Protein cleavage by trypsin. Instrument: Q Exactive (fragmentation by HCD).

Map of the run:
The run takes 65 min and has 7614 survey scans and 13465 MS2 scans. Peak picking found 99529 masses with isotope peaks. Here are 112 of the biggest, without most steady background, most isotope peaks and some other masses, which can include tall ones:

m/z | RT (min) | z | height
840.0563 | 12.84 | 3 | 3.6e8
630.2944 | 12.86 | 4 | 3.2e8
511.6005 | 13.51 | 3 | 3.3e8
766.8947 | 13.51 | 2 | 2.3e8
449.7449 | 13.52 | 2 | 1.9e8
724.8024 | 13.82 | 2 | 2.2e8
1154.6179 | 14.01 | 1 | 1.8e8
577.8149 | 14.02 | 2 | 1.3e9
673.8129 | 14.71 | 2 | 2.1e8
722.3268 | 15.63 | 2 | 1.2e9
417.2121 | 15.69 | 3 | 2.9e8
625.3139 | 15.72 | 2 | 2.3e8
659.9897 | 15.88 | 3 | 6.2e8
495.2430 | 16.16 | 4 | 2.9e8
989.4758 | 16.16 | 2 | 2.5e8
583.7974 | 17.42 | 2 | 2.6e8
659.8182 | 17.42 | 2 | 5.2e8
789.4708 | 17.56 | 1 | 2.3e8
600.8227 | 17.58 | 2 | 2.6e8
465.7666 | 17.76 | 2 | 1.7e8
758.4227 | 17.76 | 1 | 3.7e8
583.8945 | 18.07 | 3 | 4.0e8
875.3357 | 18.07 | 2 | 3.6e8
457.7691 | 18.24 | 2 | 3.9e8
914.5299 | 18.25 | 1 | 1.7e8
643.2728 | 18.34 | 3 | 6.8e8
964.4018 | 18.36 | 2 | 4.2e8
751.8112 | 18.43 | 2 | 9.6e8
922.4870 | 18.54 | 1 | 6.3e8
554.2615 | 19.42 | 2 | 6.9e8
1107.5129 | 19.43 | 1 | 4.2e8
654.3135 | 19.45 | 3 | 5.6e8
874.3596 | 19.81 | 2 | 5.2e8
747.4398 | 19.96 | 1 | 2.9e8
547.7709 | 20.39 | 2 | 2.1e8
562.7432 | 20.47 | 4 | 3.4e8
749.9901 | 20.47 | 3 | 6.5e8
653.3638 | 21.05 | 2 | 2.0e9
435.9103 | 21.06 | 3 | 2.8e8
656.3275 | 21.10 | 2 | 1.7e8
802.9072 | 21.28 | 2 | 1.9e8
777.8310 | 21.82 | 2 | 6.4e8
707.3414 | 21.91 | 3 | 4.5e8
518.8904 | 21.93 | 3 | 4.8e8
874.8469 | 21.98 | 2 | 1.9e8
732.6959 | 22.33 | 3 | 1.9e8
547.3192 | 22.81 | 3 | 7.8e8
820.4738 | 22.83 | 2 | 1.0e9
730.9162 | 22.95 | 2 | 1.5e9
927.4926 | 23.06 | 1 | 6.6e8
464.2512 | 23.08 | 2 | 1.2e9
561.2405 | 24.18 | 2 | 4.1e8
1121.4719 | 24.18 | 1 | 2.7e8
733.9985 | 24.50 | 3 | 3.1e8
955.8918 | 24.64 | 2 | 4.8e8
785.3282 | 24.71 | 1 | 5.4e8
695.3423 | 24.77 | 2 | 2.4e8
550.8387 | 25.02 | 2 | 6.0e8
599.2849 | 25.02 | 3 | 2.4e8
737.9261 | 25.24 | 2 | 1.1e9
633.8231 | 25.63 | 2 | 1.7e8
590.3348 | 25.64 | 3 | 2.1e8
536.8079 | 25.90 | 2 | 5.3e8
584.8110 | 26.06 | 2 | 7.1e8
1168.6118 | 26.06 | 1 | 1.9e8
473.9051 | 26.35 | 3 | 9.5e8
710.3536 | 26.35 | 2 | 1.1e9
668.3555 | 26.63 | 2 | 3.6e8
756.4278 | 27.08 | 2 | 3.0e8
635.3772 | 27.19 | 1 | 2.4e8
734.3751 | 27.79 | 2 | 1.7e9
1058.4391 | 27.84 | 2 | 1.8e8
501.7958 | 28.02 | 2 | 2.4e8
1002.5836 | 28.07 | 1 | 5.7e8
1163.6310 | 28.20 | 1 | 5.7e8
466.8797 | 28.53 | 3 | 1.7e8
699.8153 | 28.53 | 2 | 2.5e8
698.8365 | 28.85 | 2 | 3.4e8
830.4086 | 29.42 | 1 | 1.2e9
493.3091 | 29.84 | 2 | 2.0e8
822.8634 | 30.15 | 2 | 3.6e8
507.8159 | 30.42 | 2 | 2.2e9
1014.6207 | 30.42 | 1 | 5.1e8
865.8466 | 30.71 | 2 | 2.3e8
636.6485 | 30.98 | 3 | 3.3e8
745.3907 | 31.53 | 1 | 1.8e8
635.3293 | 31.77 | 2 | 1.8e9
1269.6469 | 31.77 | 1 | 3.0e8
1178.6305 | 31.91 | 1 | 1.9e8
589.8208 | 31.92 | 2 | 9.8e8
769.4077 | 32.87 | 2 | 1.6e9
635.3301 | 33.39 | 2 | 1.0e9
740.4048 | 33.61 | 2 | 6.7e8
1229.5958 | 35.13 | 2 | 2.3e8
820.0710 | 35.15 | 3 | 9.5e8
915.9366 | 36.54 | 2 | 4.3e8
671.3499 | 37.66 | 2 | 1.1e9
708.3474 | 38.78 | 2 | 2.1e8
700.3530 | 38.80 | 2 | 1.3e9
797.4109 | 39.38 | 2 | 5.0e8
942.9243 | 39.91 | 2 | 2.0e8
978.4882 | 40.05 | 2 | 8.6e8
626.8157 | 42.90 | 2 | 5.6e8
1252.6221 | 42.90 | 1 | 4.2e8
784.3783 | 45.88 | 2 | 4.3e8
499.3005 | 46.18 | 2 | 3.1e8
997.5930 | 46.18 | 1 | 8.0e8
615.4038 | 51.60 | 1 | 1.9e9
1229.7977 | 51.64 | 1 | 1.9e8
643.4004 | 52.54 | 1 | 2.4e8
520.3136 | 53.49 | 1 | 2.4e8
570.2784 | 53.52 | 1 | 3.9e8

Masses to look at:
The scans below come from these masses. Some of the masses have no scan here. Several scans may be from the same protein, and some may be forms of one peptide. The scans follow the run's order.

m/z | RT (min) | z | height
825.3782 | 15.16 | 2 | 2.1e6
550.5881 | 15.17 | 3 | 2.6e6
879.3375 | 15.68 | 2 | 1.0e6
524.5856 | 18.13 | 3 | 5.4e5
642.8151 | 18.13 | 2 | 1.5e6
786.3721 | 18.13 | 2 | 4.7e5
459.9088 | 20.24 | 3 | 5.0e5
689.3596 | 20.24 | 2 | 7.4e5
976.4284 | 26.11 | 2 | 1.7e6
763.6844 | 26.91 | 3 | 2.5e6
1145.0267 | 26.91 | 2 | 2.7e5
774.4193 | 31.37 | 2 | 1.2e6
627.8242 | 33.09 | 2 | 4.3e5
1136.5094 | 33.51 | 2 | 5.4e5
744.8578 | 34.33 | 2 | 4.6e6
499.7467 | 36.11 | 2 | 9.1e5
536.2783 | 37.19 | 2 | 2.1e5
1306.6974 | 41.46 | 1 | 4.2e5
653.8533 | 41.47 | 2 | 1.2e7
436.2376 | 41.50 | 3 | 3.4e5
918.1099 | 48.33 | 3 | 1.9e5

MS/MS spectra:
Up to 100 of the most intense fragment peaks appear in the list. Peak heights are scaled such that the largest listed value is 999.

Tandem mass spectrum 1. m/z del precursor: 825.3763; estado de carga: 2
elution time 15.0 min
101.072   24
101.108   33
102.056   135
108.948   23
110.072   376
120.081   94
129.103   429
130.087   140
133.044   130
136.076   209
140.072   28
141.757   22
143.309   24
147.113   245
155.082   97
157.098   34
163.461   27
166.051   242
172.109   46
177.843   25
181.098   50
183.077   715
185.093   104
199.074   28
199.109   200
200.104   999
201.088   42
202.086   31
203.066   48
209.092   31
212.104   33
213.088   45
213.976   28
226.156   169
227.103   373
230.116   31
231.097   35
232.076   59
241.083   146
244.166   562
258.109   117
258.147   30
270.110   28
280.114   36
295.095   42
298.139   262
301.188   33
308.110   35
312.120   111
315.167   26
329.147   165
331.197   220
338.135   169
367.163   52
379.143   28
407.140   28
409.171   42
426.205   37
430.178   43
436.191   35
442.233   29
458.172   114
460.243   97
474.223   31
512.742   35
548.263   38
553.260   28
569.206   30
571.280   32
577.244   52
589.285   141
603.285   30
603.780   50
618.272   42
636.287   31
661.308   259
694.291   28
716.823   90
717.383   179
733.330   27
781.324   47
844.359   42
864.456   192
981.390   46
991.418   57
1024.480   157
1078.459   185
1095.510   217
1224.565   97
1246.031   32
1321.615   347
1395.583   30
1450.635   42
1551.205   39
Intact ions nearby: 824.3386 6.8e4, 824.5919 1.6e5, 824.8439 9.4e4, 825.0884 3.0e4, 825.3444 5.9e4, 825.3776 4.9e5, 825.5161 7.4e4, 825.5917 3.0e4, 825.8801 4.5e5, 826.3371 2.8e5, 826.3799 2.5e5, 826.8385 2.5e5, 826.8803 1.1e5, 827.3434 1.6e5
Peak labels: 147.113 = y1+ +K, 244.166 = y2+ +P, 331.197 = y3+ +S, 460.243 = y4+ +E, 589.285 = y5+ +E, 717.383 = y6+ +K, 864.456 = y7+ +F, 1024.480 = y8+ +C[+57.0215], 512.742 = y8++, 1095.510 = y9+ +A, 548.263 = y9++, 1224.565 = y10+ +E, 1321.615 = y11+ +P, 661.308 = y11++, 1450.635 = y12+ +E, 200.104 = b2+ +AQ, 329.147 = b3+ +E, 426.205 = b4+ +P, 129.103 = y1-H2O+, 130.087 = y1-NH3+, 226.156 = y2-H2O+, 442.233 = y4-H2O+, 571.280 = y5-H2O+, 603.780 = y10-H2O++, 716.823 = y12-H2O++, 183.077 = b2-NH3+, 312.120 = b3-NH3+, 409.171 = b4-NH3+, 172.109 = a2+, 157.098 = internal SP-CO, 185.093 = internal SP, 199.109 = internal EP-CO, 201.088 = internal EA, 209.092 = internal EP-H2O, 227.103 = internal EP, 230.116 = internal QE-CO, 232.076 = internal AC[+57.0215], 258.109 = internal QE, 258.147 = internal KE, 280.114 = internal C[+57.0215]F-CO, 298.139 = internal PEA, 308.110 = internal C[+57.0215]F, 379.143 = internal AC[+57.0215]F, 458.172 = internal PEAC[+57.0215], 474.223 = internal KEES, 101.072 = imm. Q, 101.108 = imm. K, 102.056 = imm. E, 120.081 = imm. F, 133.044 = imm. C(cam)
Top candidate: AQEPEAC[+57.0215]FKEESPK
Estimated probability: 0.99

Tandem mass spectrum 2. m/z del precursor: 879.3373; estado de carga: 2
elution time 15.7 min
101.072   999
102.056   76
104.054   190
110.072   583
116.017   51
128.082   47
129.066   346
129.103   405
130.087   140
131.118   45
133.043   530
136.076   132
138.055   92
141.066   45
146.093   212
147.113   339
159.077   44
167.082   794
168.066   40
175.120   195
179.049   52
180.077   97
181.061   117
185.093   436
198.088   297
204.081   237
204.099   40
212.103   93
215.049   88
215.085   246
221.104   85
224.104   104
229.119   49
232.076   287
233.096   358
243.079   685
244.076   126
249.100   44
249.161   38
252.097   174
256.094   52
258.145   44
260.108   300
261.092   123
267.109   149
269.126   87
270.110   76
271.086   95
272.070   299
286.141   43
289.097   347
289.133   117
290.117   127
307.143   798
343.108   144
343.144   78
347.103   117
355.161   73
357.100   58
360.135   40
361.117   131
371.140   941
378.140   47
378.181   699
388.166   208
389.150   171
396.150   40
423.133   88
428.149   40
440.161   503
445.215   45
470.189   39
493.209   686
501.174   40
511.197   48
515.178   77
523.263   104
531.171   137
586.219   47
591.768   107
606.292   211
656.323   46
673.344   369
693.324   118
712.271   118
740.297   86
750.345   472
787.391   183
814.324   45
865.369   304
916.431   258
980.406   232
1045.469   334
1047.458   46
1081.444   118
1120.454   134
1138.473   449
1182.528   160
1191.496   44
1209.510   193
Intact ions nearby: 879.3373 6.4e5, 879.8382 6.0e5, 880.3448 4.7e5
Peak labels: 147.113 = y1+ +K, 307.143 = y2+ +C[+57.0215], 378.181 = y3+ +A, 493.209 = y4+ +D, 606.292 = y5+ +I, 693.324 = y6+ +S, 750.345 = y7+ +G, 865.369 = y8+ +D, 980.406 = y9+ +D, 1081.444 = y10+ +T, 1138.473 = y11+ +G, 1209.510 = y12+ +A, 261.092 = b2+ +EM, 389.150 = b3+ +Q, 129.103 = y1-H2O+, 130.087 = y1-NH3+, 289.133 = y2-H2O+, 290.117 = y2-NH3+, 1120.454 = y11-H2O+, 1191.496 = y12-H2O+, 740.297 = y14-H2O++, 243.079 = b2-H2O+, 371.140 = b3-H2O+, 531.171 = b4-H2O+, 102.056 = a1+, 233.096 = a2+, 258.145 = internal GSI, 289.097 = internal C[+57.0215]AG, 347.103 = internal DAC[+57.0215], 360.135 = internal QC[+57.0215]A, 101.072 = imm. Q, 104.054 = imm. M, 133.043 = imm. C(cam)
Top candidate: EMQC[+57.0215]AGTDDGSIDAC[+57.0215]K
Estimated probability: 0.90
Apparently also in the isolation window: GDLC[+57.0215]EHEENPC[+57.0215]QLR/2 at m/z 878.87, with 175.120 = y1+, 286.141 = b3+, 673.344 = y5+, 712.271 = b6+, 787.391 = y6+, 916.431 = y7+, 1045.469 = y8+, 1182.528 = y9+

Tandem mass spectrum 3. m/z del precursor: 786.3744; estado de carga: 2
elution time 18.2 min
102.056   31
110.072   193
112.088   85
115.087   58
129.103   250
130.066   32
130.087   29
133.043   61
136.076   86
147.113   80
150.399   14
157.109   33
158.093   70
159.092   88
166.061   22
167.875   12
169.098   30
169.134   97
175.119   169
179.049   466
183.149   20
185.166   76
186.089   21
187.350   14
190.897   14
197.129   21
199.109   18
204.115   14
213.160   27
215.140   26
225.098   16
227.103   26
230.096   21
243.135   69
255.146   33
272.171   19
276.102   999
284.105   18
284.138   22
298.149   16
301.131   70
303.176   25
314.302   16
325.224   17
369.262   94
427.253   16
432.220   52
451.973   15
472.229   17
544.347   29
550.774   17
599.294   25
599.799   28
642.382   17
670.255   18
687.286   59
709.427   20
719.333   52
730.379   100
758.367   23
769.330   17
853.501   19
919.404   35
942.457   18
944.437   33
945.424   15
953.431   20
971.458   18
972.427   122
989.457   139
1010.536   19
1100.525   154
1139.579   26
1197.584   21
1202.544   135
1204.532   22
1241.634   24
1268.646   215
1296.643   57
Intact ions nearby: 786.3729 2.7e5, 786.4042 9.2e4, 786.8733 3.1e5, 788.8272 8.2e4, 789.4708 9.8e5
Peak labels: 179.049 = y1+ +C[+57.0215], 276.102 = y2+ +P, 472.229 = y4+ +PV, 301.131 = b2+ +YH, 687.286 = b5+ +DRD, 972.427 = b7+ +VW, 1100.525 = b8+ +K, 550.774 = b8++, 1197.584 = b9+ +P, 599.294 = b9++, 1296.643 = b10+ +V, 1139.579 = y9-NH3+, 670.255 = b5-NH3+, 769.330 = b6-NH3+, 944.437 = a7+, 169.134 = internal PV-CO, 197.129 = internal PV, 325.224 = internal KPV, 110.072 = imm. H, 112.088 = imm. R-NH3, 133.043 = imm. C(cam), 136.076 = imm. Y, 159.092 = imm. W, 599.799 = b9++ 13C
Top candidate: YHDRDVWKPVPC[+57.0215]
Estimated probability: 0.99

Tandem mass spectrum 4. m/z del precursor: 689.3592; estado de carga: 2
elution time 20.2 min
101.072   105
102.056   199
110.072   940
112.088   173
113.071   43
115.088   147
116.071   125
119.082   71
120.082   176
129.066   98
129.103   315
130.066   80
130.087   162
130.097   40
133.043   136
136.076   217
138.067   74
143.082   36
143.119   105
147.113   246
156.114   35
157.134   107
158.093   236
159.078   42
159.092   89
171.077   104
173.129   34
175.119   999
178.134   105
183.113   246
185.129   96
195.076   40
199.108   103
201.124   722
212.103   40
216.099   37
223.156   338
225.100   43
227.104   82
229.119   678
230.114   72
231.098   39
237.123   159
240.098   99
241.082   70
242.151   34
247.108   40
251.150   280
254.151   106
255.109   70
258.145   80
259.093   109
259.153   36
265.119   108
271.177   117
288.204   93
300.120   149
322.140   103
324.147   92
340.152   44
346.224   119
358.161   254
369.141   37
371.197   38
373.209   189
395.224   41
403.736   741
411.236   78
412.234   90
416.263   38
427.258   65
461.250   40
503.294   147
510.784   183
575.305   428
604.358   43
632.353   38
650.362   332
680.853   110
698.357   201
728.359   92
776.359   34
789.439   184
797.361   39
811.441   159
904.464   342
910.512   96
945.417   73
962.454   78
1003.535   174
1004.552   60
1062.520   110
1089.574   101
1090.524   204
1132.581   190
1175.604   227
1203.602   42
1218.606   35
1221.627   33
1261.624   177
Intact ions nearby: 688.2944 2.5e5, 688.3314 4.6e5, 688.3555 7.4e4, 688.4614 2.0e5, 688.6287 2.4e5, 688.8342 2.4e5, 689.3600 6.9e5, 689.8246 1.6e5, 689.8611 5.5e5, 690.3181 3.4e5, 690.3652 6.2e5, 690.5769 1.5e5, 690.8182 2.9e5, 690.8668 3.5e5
Peak labels: 175.119 = y1+ +R, 288.204 = y2+ +L, 416.263 = y3+ +Q, 503.294 = y4+ +S, 650.362 = y5+ +F, 403.736 = y6++ +R, 461.250 = y7++ +D, 510.784 = y8++ +V, 575.305 = y9++ +E, 229.119 = b2+ +VE, 358.161 = b3+ +E, 728.359 = b6+ +VDR, 962.454 = b8+ +FS, 1090.524 = b9+ +Q, 1203.602 = b10+ +L, 158.093 = y1-NH3+, 271.177 = y2-NH3+, 632.353 = y5-H2O+, 789.439 = y6-NH3+, 395.224 = y6-NH3++, 904.464 = y7-NH3+, 1003.535 = y8-NH3+, 1132.581 = y9-NH3+, 1261.624 = y10-NH3+, 340.152 = b3-H2O+, 201.124 = a2+, 1062.520 = a9+, 1175.604 = a10+, 680.853 = prec-NH3++, 216.099 = internal SQ, 231.098 = internal EE-CO, 241.082 = internal EE-H2O, 242.151 = internal QL, 259.093 = internal EE, 101.072 = imm. Q, 102.056 = imm. E, 112.088 = imm. R-NH3, 120.082 = imm. F
Top candidate: VEEVDRFSQLR
Estimated probability: 0.99

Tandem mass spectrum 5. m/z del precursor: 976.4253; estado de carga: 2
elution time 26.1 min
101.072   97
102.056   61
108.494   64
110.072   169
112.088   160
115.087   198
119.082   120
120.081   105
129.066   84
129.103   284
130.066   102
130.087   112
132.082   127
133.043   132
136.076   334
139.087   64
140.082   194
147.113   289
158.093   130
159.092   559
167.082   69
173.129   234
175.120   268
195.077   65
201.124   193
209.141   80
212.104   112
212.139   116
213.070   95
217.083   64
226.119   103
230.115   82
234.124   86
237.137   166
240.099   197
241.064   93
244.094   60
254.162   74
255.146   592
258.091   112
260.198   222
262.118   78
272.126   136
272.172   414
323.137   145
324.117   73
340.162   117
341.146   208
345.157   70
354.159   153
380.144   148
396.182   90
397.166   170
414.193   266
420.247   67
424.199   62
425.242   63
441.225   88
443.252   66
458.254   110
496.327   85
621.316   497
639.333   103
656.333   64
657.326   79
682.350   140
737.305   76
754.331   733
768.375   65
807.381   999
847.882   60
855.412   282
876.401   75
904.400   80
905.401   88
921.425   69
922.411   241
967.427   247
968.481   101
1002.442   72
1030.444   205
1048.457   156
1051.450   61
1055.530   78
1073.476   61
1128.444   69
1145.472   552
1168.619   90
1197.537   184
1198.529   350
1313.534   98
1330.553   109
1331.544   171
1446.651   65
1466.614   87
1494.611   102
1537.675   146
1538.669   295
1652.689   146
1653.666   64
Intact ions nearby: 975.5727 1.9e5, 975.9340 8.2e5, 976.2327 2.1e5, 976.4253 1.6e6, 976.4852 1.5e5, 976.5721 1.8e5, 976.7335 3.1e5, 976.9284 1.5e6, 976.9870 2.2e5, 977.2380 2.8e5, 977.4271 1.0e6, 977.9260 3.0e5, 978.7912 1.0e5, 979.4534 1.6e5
Peak labels: 175.120 = y1+ +R, 272.172 = y2+ +P, 458.254 = y3+ +W, 621.316 = y4+ +Y, 807.381 = y6+ +GE, 922.411 = y7+ +N[+0.9840], 1051.450 = y8+ +E, 1198.529 = y9+ +F, 1313.534 = y10+ +D, 1538.669 = y12+ +PQ, 847.882 = y13++ +R, 258.091 = b2+ +C[+57.0215]P, 414.193 = b3+ +R, 754.331 = b6+ +PQD, 1030.444 = b8+ +FE, 1145.472 = b9+ +N[+0.9840], 1331.544 = b11+ +GE, 1494.611 = b12+ +Y, 158.093 = y1-NH3+, 254.162 = y2-H2O+, 255.146 = y2-NH3+, 441.225 = y3-NH3+, 904.400 = y7-H2O+, 396.182 = b3-H2O+, 397.166 = b3-NH3+, 737.305 = b6-NH3+, 1128.444 = b9-NH3+, 133.043 = a1+, 1002.442 = a8+, 1466.614 = a12+, 967.427 = prec-H2O++, 226.119 = internal PQ, 244.094 = internal QD, 341.146 = internal PQD, 101.072 = imm. Q, 102.056 = imm. E, 112.088 = imm. R-NH3, 120.081 = imm. F, 136.076 = imm. Y, 159.092 = imm. W, 905.401 = y7-H2O+ 13C
Top candidate: C[+57.0215]PRPQDFEN[+0.9840]GEYWPR
Estimated probability: 0.99

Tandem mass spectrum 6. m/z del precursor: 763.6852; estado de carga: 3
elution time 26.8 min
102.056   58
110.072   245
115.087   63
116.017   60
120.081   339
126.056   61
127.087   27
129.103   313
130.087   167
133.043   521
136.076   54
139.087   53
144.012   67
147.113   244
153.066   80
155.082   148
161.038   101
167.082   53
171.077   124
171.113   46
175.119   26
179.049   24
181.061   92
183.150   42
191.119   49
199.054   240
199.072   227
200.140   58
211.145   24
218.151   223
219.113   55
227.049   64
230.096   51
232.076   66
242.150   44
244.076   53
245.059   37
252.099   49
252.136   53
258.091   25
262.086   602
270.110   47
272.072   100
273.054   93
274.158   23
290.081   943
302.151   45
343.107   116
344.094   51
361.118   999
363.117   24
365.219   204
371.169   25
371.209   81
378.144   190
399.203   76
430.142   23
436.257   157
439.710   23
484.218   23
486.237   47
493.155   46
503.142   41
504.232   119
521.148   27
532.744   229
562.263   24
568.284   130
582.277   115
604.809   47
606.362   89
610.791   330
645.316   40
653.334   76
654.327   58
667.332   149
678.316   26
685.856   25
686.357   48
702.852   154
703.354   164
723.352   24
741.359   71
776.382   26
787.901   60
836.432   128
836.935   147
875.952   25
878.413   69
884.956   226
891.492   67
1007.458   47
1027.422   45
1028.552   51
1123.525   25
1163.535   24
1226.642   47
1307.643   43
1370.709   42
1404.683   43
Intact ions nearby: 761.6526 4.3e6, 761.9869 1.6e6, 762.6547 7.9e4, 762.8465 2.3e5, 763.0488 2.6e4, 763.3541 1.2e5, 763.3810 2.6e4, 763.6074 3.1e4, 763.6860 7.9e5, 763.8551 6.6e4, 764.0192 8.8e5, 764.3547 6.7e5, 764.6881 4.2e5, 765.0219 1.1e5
Peak labels: 147.113 = y1+ +K, 218.151 = y2+ +A, 365.219 = y3+ +F, 436.257 = y4+ +A, 606.362 = y6+ +GL, 891.492 = y9+ +EGV, 1028.552 = y10+ +H, 1226.642 = y12+ +PT, 1370.709 = y14+ +SG, 685.856 = y14++, 787.901 = y16++ +GF, 836.432 = y17++ +P, 884.956 = y18++ +P, 667.332 = y20+++ +AC[+57.0215], 290.081 = b2+ +C[+57.0215]E, 361.118 = b3+ +A, 521.148 = b4+ +C[+57.0215], 129.103 = y1-H2O+, 130.087 = y1-NH3+, 200.140 = y2-H2O+, 875.952 = y18-H2O++, 272.072 = b2-H2O+, 343.107 = b3-H2O+, 503.142 = b4-H2O+, 133.043 = a1+, 262.086 = a2+, 493.155 = a4+, 127.087 = internal PG-CO, 155.082 = internal PG, 171.113 = internal GL, 191.119 = internal AF-CO, 219.113 = internal AF, 230.096 = internal C[+57.0215]P-CO, 232.076 = internal AC[+57.0215], 242.150 = internal GLA, 252.136 = internal PPG, 258.091 = internal C[+57.0215]P, 302.151 = internal PGF, 399.203 = internal PPGF, 486.237 = internal PPGFS, 102.056 = imm. E, 110.072 = imm. H, 120.081 = imm. F, 836.935 = y17++ 13C
Top candidate: C[+57.0215]EAC[+57.0215]PPGFSGPTHEGVGLAFAK
Estimated probability: 0.99

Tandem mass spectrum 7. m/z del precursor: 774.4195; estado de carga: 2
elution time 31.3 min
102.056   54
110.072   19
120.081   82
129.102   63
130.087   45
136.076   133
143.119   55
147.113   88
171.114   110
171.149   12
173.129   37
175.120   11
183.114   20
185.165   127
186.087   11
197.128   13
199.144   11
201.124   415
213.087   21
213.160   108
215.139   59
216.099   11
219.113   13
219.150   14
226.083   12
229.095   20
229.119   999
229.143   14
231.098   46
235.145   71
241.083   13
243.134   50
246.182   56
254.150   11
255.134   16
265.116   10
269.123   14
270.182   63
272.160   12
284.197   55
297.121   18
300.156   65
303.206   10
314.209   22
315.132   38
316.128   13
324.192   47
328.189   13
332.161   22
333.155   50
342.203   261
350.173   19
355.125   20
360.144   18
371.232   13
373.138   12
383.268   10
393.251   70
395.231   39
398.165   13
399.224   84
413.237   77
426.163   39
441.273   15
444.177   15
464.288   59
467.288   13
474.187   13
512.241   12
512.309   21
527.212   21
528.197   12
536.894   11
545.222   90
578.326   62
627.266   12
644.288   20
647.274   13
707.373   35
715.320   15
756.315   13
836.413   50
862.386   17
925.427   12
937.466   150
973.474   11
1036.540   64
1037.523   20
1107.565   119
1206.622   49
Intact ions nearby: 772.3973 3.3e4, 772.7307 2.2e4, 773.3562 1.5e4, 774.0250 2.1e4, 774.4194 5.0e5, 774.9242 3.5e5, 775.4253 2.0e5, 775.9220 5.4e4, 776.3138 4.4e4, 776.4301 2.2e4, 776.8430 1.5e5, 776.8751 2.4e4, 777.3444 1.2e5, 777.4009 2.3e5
Peak labels: 147.113 = y1+ +K, 246.182 = y2+ +V, 393.251 = y3+ +F, 464.288 = y4+ +A, 578.326 = y5+ +N, 707.373 = y6+ +E, 836.413 = y7+ +E, 937.466 = y8+ +T, 1036.540 = y9+ +V, 1107.565 = y10+ +A, 229.119 = b2+ +VE, 342.203 = b3+ +I, 441.273 = b4+ +V, 512.309 = b5+ +A, 129.102 = y1-H2O+, 130.087 = y1-NH3+, 324.192 = b3-H2O+, 201.124 = a2+, 314.209 = a3+, 143.119 = internal VA-CO, 171.114 = internal VA, 185.165 = internal IV-CO, 186.087 = internal NA, 213.087 = internal TE-H2O, 213.160 = internal IV, 215.139 = internal EI-CO, 219.113 = internal AF, 231.098 = internal TE, 243.134 = internal EI, 254.150 = internal AVT-H2O, 270.182 = internal VAV, 272.160 = internal AVT, 284.197 = internal IVA, 297.121 = internal ENA-H2O, 315.132 = internal ENA, 333.155 = internal NAF, 355.125 = internal EEN-H2O, 360.144 = internal TEE, 371.232 = internal VAVT, 373.138 = internal EEN, 383.268 = internal IVAV, 444.177 = internal EENA, 474.187 = internal TEEN, 102.056 = imm. E, 120.081 = imm. F
Top candidate: VEIVAVTEENAFVK
Estimated probability: 0.99

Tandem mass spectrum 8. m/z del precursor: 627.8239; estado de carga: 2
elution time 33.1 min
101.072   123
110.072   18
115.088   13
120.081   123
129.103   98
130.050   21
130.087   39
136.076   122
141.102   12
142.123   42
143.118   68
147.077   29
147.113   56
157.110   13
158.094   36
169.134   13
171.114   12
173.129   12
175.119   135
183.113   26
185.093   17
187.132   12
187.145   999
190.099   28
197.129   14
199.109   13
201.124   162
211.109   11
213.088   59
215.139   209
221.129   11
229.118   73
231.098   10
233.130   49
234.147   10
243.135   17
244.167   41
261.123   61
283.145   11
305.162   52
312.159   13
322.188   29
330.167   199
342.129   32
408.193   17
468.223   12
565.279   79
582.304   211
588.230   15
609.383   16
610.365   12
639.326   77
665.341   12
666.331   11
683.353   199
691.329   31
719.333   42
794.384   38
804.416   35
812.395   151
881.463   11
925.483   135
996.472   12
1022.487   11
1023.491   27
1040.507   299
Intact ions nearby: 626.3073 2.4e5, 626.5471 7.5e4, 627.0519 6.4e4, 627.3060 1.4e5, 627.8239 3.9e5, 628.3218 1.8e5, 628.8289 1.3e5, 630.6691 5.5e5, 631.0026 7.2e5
Peak labels: 175.119 = y1+ +R, 322.188 = y2+ +F, 582.304 = y4+ +PY, 683.353 = y5+ +T, 812.395 = y6+ +E, 925.483 = y7+ +L, 1040.507 = y8+ +D, 215.139 = b2+ +TL, 330.167 = b3+ +D, 157.110 = y1-H2O+, 158.094 = y1-NH3+, 305.162 = y2-NH3+, 468.223 = y3-NH3+, 565.279 = y4-NH3+, 665.341 = y5-H2O+, 666.331 = y5-NH3+, 794.384 = y6-H2O+, 1022.487 = y8-H2O+, 197.129 = b2-H2O+, 312.159 = b3-H2O+, 187.145 = a2+, 171.114 = internal TP-CO, 199.109 = internal TP, 201.124 = internal LD-CO, 213.088 = internal ET-H2O, 229.118 = internal LD, 231.098 = internal ET, 233.130 = internal PY-CO, 243.135 = internal LE, 261.123 = internal PY, 408.193 = internal PYF, 120.081 = imm. F, 136.076 = imm. Y
Top candidate: TLDLETPYFR
Estimated probability: 0.99

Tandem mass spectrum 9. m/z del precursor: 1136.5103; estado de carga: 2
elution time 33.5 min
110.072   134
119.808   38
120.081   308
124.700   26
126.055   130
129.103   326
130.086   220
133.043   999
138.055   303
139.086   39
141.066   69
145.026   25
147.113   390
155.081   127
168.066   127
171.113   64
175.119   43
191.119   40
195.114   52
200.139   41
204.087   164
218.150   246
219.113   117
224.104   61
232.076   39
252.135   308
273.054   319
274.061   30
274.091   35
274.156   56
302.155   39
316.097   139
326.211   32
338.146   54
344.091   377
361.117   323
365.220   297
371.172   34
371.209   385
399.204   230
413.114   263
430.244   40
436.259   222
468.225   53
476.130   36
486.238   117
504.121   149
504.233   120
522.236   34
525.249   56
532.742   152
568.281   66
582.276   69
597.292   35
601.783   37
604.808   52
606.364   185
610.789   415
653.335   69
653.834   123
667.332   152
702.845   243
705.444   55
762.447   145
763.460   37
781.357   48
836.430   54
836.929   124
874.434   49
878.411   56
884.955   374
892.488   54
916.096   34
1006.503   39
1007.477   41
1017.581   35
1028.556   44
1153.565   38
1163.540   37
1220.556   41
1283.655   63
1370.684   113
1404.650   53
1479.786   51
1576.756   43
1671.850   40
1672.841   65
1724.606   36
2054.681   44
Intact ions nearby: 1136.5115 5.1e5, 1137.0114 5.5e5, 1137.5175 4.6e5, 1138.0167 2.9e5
Relative to scan 6, this peptide measures about 17.03 Da lighter. The peaks in common include that scan's y1+, y2+, y3+, y4+, y6+, y10+, y17++ and y18++. Moved by the same mass: that scan's b2+ to 273.054, b3+ to 344.091, b4+ to 504.121.
Peak labels: 147.113 = y1+ +K, 218.150 = y2+ +A, 365.220 = y3+ +F, 436.259 = y4+ +A, 606.364 = y6+ +GL, 762.447 = y8+ +GV, 1028.556 = y10+ +HE, 1283.655 = y13+ +GPT, 1671.850 = y17+, 836.430 = y17++, 884.955 = y18++ +P, 273.054 = b2+ +C[+39.9949]E, 344.091 = b3+ +A, 504.121 = b4+ +C[+57.0215], 129.103 = y1-H2O+, 130.086 = y1-NH3+, 200.139 = y2-H2O+, 316.097 = a3+, 476.130 = a4+, 252.135 = internal PPG, 361.117 = internal EAC[+57.0215], 399.204 = internal PPGF, 486.238 = internal PPGFS, 110.072 = imm. H, 120.081 = imm. F, 133.043 = imm. C(cam), 1672.841 = y17+ 13C
Top candidate: C[+39.9949]EAC[+57.0215]PPGFSGPTHEGVGLAFAK
Estimated probability: 0.75
Not ruled out: other 0.25

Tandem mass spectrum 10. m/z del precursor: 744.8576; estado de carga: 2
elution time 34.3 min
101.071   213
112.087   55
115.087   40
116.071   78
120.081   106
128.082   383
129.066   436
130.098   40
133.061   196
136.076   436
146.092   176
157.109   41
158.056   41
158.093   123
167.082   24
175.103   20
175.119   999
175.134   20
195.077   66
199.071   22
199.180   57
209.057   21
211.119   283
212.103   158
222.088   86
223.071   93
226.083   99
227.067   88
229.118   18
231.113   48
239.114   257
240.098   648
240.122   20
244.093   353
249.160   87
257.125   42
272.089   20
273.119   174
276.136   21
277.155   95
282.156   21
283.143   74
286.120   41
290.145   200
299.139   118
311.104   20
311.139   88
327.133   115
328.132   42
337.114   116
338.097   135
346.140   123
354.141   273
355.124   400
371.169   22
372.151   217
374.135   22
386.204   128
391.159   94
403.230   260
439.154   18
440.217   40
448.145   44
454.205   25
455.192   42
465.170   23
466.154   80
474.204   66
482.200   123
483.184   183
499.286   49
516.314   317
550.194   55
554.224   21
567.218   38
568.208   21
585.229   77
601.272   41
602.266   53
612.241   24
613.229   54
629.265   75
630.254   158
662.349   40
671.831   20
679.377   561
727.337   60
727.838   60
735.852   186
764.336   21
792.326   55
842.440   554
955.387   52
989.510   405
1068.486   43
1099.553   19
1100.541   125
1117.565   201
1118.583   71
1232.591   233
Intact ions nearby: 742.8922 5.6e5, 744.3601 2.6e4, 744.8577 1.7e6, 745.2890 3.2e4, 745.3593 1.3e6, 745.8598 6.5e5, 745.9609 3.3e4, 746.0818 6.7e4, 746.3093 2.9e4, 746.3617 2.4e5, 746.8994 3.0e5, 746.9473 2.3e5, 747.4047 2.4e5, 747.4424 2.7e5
Peak labels: 175.119 = y1+ +R, 290.145 = y2+ +D, 403.230 = y3+ +L, 516.314 = y4+ +L, 679.377 = y5+ +Y, 842.440 = y6+ +Y, 989.510 = y7+ +F, 1117.565 = y8+ +Q, 1232.591 = y9+ +D, 257.125 = b2+ +QQ, 372.151 = b3+ +D, 157.109 = y1-H2O+, 158.093 = y1-NH3+, 273.119 = y2-NH3+, 386.204 = y3-NH3+, 499.286 = y4-NH3+, 662.349 = y5-NH3+, 1099.553 = y8-H2O+, 1100.541 = y8-NH3+, 239.114 = b2-H2O+, 240.098 = b2-NH3+, 354.141 = b3-H2O+, 355.124 = b3-NH3+, 482.200 = b4-H2O+, 483.184 = b4-NH3+, 629.265 = b5-H2O+, 630.254 = b5-NH3+, 792.326 = b6-H2O+, 955.387 = b7-H2O+, 1068.486 = b8-H2O+, 101.071 = a1+, 735.852 = prec-H2O++, 229.118 = internal LD, 244.093 = internal QD, 249.160 = internal YL-CO, 276.136 = internal QF, 277.155 = internal YL, 283.143 = internal FY-CO, 299.139 = internal YY-CO, 311.139 = internal FY, 327.133 = internal YY, 391.159 = internal DQF, 440.217 = internal YYL, 474.204 = internal FYY, 554.224 = internal DQFY, 112.087 = imm. R-NH3, 120.081 = imm. F, 136.076 = imm. Y
Top candidate: QQDQFYYLLDR
Estimated probability: 0.99

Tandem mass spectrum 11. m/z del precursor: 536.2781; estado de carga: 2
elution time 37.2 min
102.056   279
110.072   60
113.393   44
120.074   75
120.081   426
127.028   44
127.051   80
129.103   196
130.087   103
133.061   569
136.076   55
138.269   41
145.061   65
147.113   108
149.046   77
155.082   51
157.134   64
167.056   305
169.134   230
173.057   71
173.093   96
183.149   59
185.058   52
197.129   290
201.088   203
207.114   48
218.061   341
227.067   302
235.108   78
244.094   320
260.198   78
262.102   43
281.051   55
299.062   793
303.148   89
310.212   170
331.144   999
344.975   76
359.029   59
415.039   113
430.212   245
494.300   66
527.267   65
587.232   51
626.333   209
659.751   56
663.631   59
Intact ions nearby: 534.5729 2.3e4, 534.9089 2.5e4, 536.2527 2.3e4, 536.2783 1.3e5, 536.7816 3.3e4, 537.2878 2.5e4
Peak labels: 133.061 = y1+ +N, 262.102 = y2+ +E, 218.061 = b2+ +C[+57.0215]G, 331.144 = b3+ +L, 430.212 = b4+ +V, 527.267 = b5+ +P, 626.333 = b6+ +V, 244.094 = y2-H2O+, 303.148 = a3+, 310.212 = internal LVP, 102.056 = imm. E
Top candidate: C[+57.0215]GLVPVLAEN
Estimated probability: 0.99

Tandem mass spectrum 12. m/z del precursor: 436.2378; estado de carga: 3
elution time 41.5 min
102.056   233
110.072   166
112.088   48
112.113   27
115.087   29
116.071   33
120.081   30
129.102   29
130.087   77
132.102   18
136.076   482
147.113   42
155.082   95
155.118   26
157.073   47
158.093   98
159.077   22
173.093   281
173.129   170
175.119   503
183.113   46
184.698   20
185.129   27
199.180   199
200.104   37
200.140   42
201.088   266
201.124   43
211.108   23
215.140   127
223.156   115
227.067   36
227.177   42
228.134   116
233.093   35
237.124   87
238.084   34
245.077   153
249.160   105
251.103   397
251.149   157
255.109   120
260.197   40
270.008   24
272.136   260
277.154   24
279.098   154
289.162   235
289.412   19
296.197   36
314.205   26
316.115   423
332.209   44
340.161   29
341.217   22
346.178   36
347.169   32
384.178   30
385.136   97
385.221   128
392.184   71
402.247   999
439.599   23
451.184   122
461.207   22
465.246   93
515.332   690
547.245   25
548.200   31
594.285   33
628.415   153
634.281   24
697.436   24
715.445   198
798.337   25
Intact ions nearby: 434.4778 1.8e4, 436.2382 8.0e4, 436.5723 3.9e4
Peak labels: 175.119 = y1+ +R, 289.162 = y2+ +N, 402.247 = y3+ +L, 515.332 = y4+ +I, 628.415 = y5+ +L, 715.445 = y6+ +S, 201.088 = b2+ +AE, 316.115 = b3+ +D, 158.093 = y1-NH3+, 272.136 = y2-NH3+, 385.221 = y3-NH3+, 697.436 = y6-H2O+, 173.093 = a2+, 173.129 = internal LS-CO, 183.113 = internal LS-H2O, 199.180 = internal LI-CO, 200.140 = internal LN-CO, 201.124 = internal LS, 227.067 = internal ED-H2O, 227.177 = internal LI, 228.134 = internal LN, 245.077 = internal ED, 249.160 = internal YL-CO, 251.103 = internal DY-CO, 277.154 = internal YL, 279.098 = internal DY, 296.197 = internal LSL-H2O, 314.205 = internal LSL, 341.217 = internal ILN, 392.184 = internal DYL, 102.056 = imm. E, 112.088 = imm. R-NH3, 136.076 = imm. Y
Top candidate: AEDYLSLILNR
Estimated probability: 0.99

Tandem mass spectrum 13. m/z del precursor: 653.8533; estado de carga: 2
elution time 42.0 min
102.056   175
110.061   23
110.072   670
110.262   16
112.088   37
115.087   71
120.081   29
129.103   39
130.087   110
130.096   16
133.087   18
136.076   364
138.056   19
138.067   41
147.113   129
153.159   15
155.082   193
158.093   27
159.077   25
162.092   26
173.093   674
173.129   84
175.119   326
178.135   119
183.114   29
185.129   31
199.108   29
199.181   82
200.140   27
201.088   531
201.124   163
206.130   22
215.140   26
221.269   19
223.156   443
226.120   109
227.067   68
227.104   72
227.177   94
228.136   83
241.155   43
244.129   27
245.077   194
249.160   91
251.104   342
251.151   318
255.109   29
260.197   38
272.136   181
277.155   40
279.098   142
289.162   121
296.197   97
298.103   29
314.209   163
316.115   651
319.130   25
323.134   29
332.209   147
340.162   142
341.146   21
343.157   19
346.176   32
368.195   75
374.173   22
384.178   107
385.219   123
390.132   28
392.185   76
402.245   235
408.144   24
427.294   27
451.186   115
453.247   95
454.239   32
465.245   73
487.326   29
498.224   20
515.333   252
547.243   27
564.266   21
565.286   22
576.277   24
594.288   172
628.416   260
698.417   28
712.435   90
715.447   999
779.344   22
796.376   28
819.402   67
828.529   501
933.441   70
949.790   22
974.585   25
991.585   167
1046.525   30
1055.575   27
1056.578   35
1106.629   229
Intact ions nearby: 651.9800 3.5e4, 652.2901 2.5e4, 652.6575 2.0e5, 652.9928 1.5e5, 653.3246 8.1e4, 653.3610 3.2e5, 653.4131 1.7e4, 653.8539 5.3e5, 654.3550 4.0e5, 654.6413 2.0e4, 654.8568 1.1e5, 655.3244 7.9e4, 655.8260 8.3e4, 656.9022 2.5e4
The same neutral mass as scan 12, in a different charge state and at about the same time. The peaks in common include that scan's b2+, b3+, y1+, y2+, y3+, y4+, y5+ and y6+.
Peak labels: 175.119 = y1+ +R, 289.162 = y2+ +N, 402.245 = y3+ +L, 515.333 = y4+ +I, 628.416 = y5+ +L, 715.447 = y6+ +S, 828.529 = y7+ +L, 991.585 = y8+ +Y, 1106.629 = y9+ +D, 201.088 = b2+ +AE, 316.115 = b3+ +D, 158.093 = y1-NH3+, 272.136 = y2-NH3+, 385.219 = y3-NH3+, 698.417 = y6-NH3+, 298.103 = b3-H2O+, 173.093 = a2+, 173.129 = internal LS-CO, 183.114 = internal LS-H2O, 199.181 = internal LI-CO, 200.140 = internal LN-CO, 201.124 = internal LS, 227.067 = internal ED-H2O, 227.177 = internal LI, 228.136 = internal LN, 245.077 = internal ED, 249.160 = internal YL-CO, 251.104 = internal DY-CO, 277.155 = internal YL, 279.098 = internal DY, 296.197 = internal LSL-H2O, 314.209 = internal LSL, 390.132 = internal EDY-H2O, 392.185 = internal DYL, 408.144 = internal EDY, 427.294 = internal LSLI, 102.056 = imm. E, 112.088 = imm. R-NH3, 136.076 = imm. Y
Top candidate: AEDYLSLILNR
Estimated probability: 0.99

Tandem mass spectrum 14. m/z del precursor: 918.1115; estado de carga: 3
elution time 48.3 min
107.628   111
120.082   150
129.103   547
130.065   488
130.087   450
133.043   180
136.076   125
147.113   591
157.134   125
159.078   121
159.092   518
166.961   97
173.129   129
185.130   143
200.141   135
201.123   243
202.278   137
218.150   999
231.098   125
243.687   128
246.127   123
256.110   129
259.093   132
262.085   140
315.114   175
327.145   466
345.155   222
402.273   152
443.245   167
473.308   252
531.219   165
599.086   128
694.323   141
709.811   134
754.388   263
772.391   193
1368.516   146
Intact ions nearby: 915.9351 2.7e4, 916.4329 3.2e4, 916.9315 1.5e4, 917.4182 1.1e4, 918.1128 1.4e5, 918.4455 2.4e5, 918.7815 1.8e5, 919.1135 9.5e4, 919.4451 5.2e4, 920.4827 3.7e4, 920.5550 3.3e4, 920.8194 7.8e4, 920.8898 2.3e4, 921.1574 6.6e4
Peak labels: 147.113 = y1+ +K, 218.150 = y2+ +A, 402.273 = y4+ +AI, 473.308 = y5+ +A, 345.155 = b3+ +WSA, 772.391 = b8+, 129.103 = y1-H2O+, 130.087 = y1-NH3+, 200.141 = y2-H2O+, 201.123 = y2-NH3+, 256.110 = b2-H2O+, 327.145 = b3-H2O+, 754.388 = b8-H2O+, 246.127 = a2+, 157.134 = internal AL-CO, 159.078 = internal SA, 185.130 = internal AL, 231.098 = internal TE, 259.093 = internal EE, 262.085 = internal C[+57.0215]T, 133.043 = imm. C(cam), 159.092 = imm. W
Top candidate: WSALSGGILAC[+57.0215]TVEESTEDC[+57.0215]IAAIAK
Estimated probability: 0.60
Not ruled out: other 0.40

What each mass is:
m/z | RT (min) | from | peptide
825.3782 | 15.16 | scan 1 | AQEPEAC[+57.0215]FKEESPK
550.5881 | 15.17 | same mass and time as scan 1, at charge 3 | AQEPEAC[+57.0215]FKEESPK
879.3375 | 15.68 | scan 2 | EMQC[+57.0215]AGTDDGSIDAC[+57.0215]K
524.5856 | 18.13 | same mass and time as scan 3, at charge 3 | YHDRDVWKPVPC[+57.0215]
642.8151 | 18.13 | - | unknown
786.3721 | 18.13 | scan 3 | YHDRDVWKPVPC[+57.0215]
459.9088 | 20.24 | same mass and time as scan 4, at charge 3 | VEEVDRFSQLR
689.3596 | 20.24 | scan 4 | VEEVDRFSQLR
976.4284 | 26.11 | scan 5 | C[+57.0215]PRPQDFEN[+0.9840]GEYWPR
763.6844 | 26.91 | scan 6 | C[+57.0215]EAC[+57.0215]PPGFSGPTHEGVGLAFAK
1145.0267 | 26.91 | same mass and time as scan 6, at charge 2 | C[+57.0215]EAC[+57.0215]PPGFSGPTHEGVGLAFAK
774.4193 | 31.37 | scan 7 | VEIVAVTEENAFVK
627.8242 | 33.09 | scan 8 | TLDLETPYFR
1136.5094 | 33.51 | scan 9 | C[+39.9949]EAC[+57.0215]PPGFSGPTHEGVGLAFAK (uncertain)
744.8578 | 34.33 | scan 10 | QQDQFYYLLDR
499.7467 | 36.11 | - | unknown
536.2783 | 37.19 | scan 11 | C[+57.0215]GLVPVLAEN
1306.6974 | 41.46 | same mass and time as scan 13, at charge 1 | AEDYLSLILNR
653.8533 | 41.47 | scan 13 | AEDYLSLILNR
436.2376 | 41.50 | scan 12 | AEDYLSLILNR
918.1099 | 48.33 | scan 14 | WSALSGGILAC[+57.0215]TVEESTEDC[+57.0215]IAAIAK (uncertain)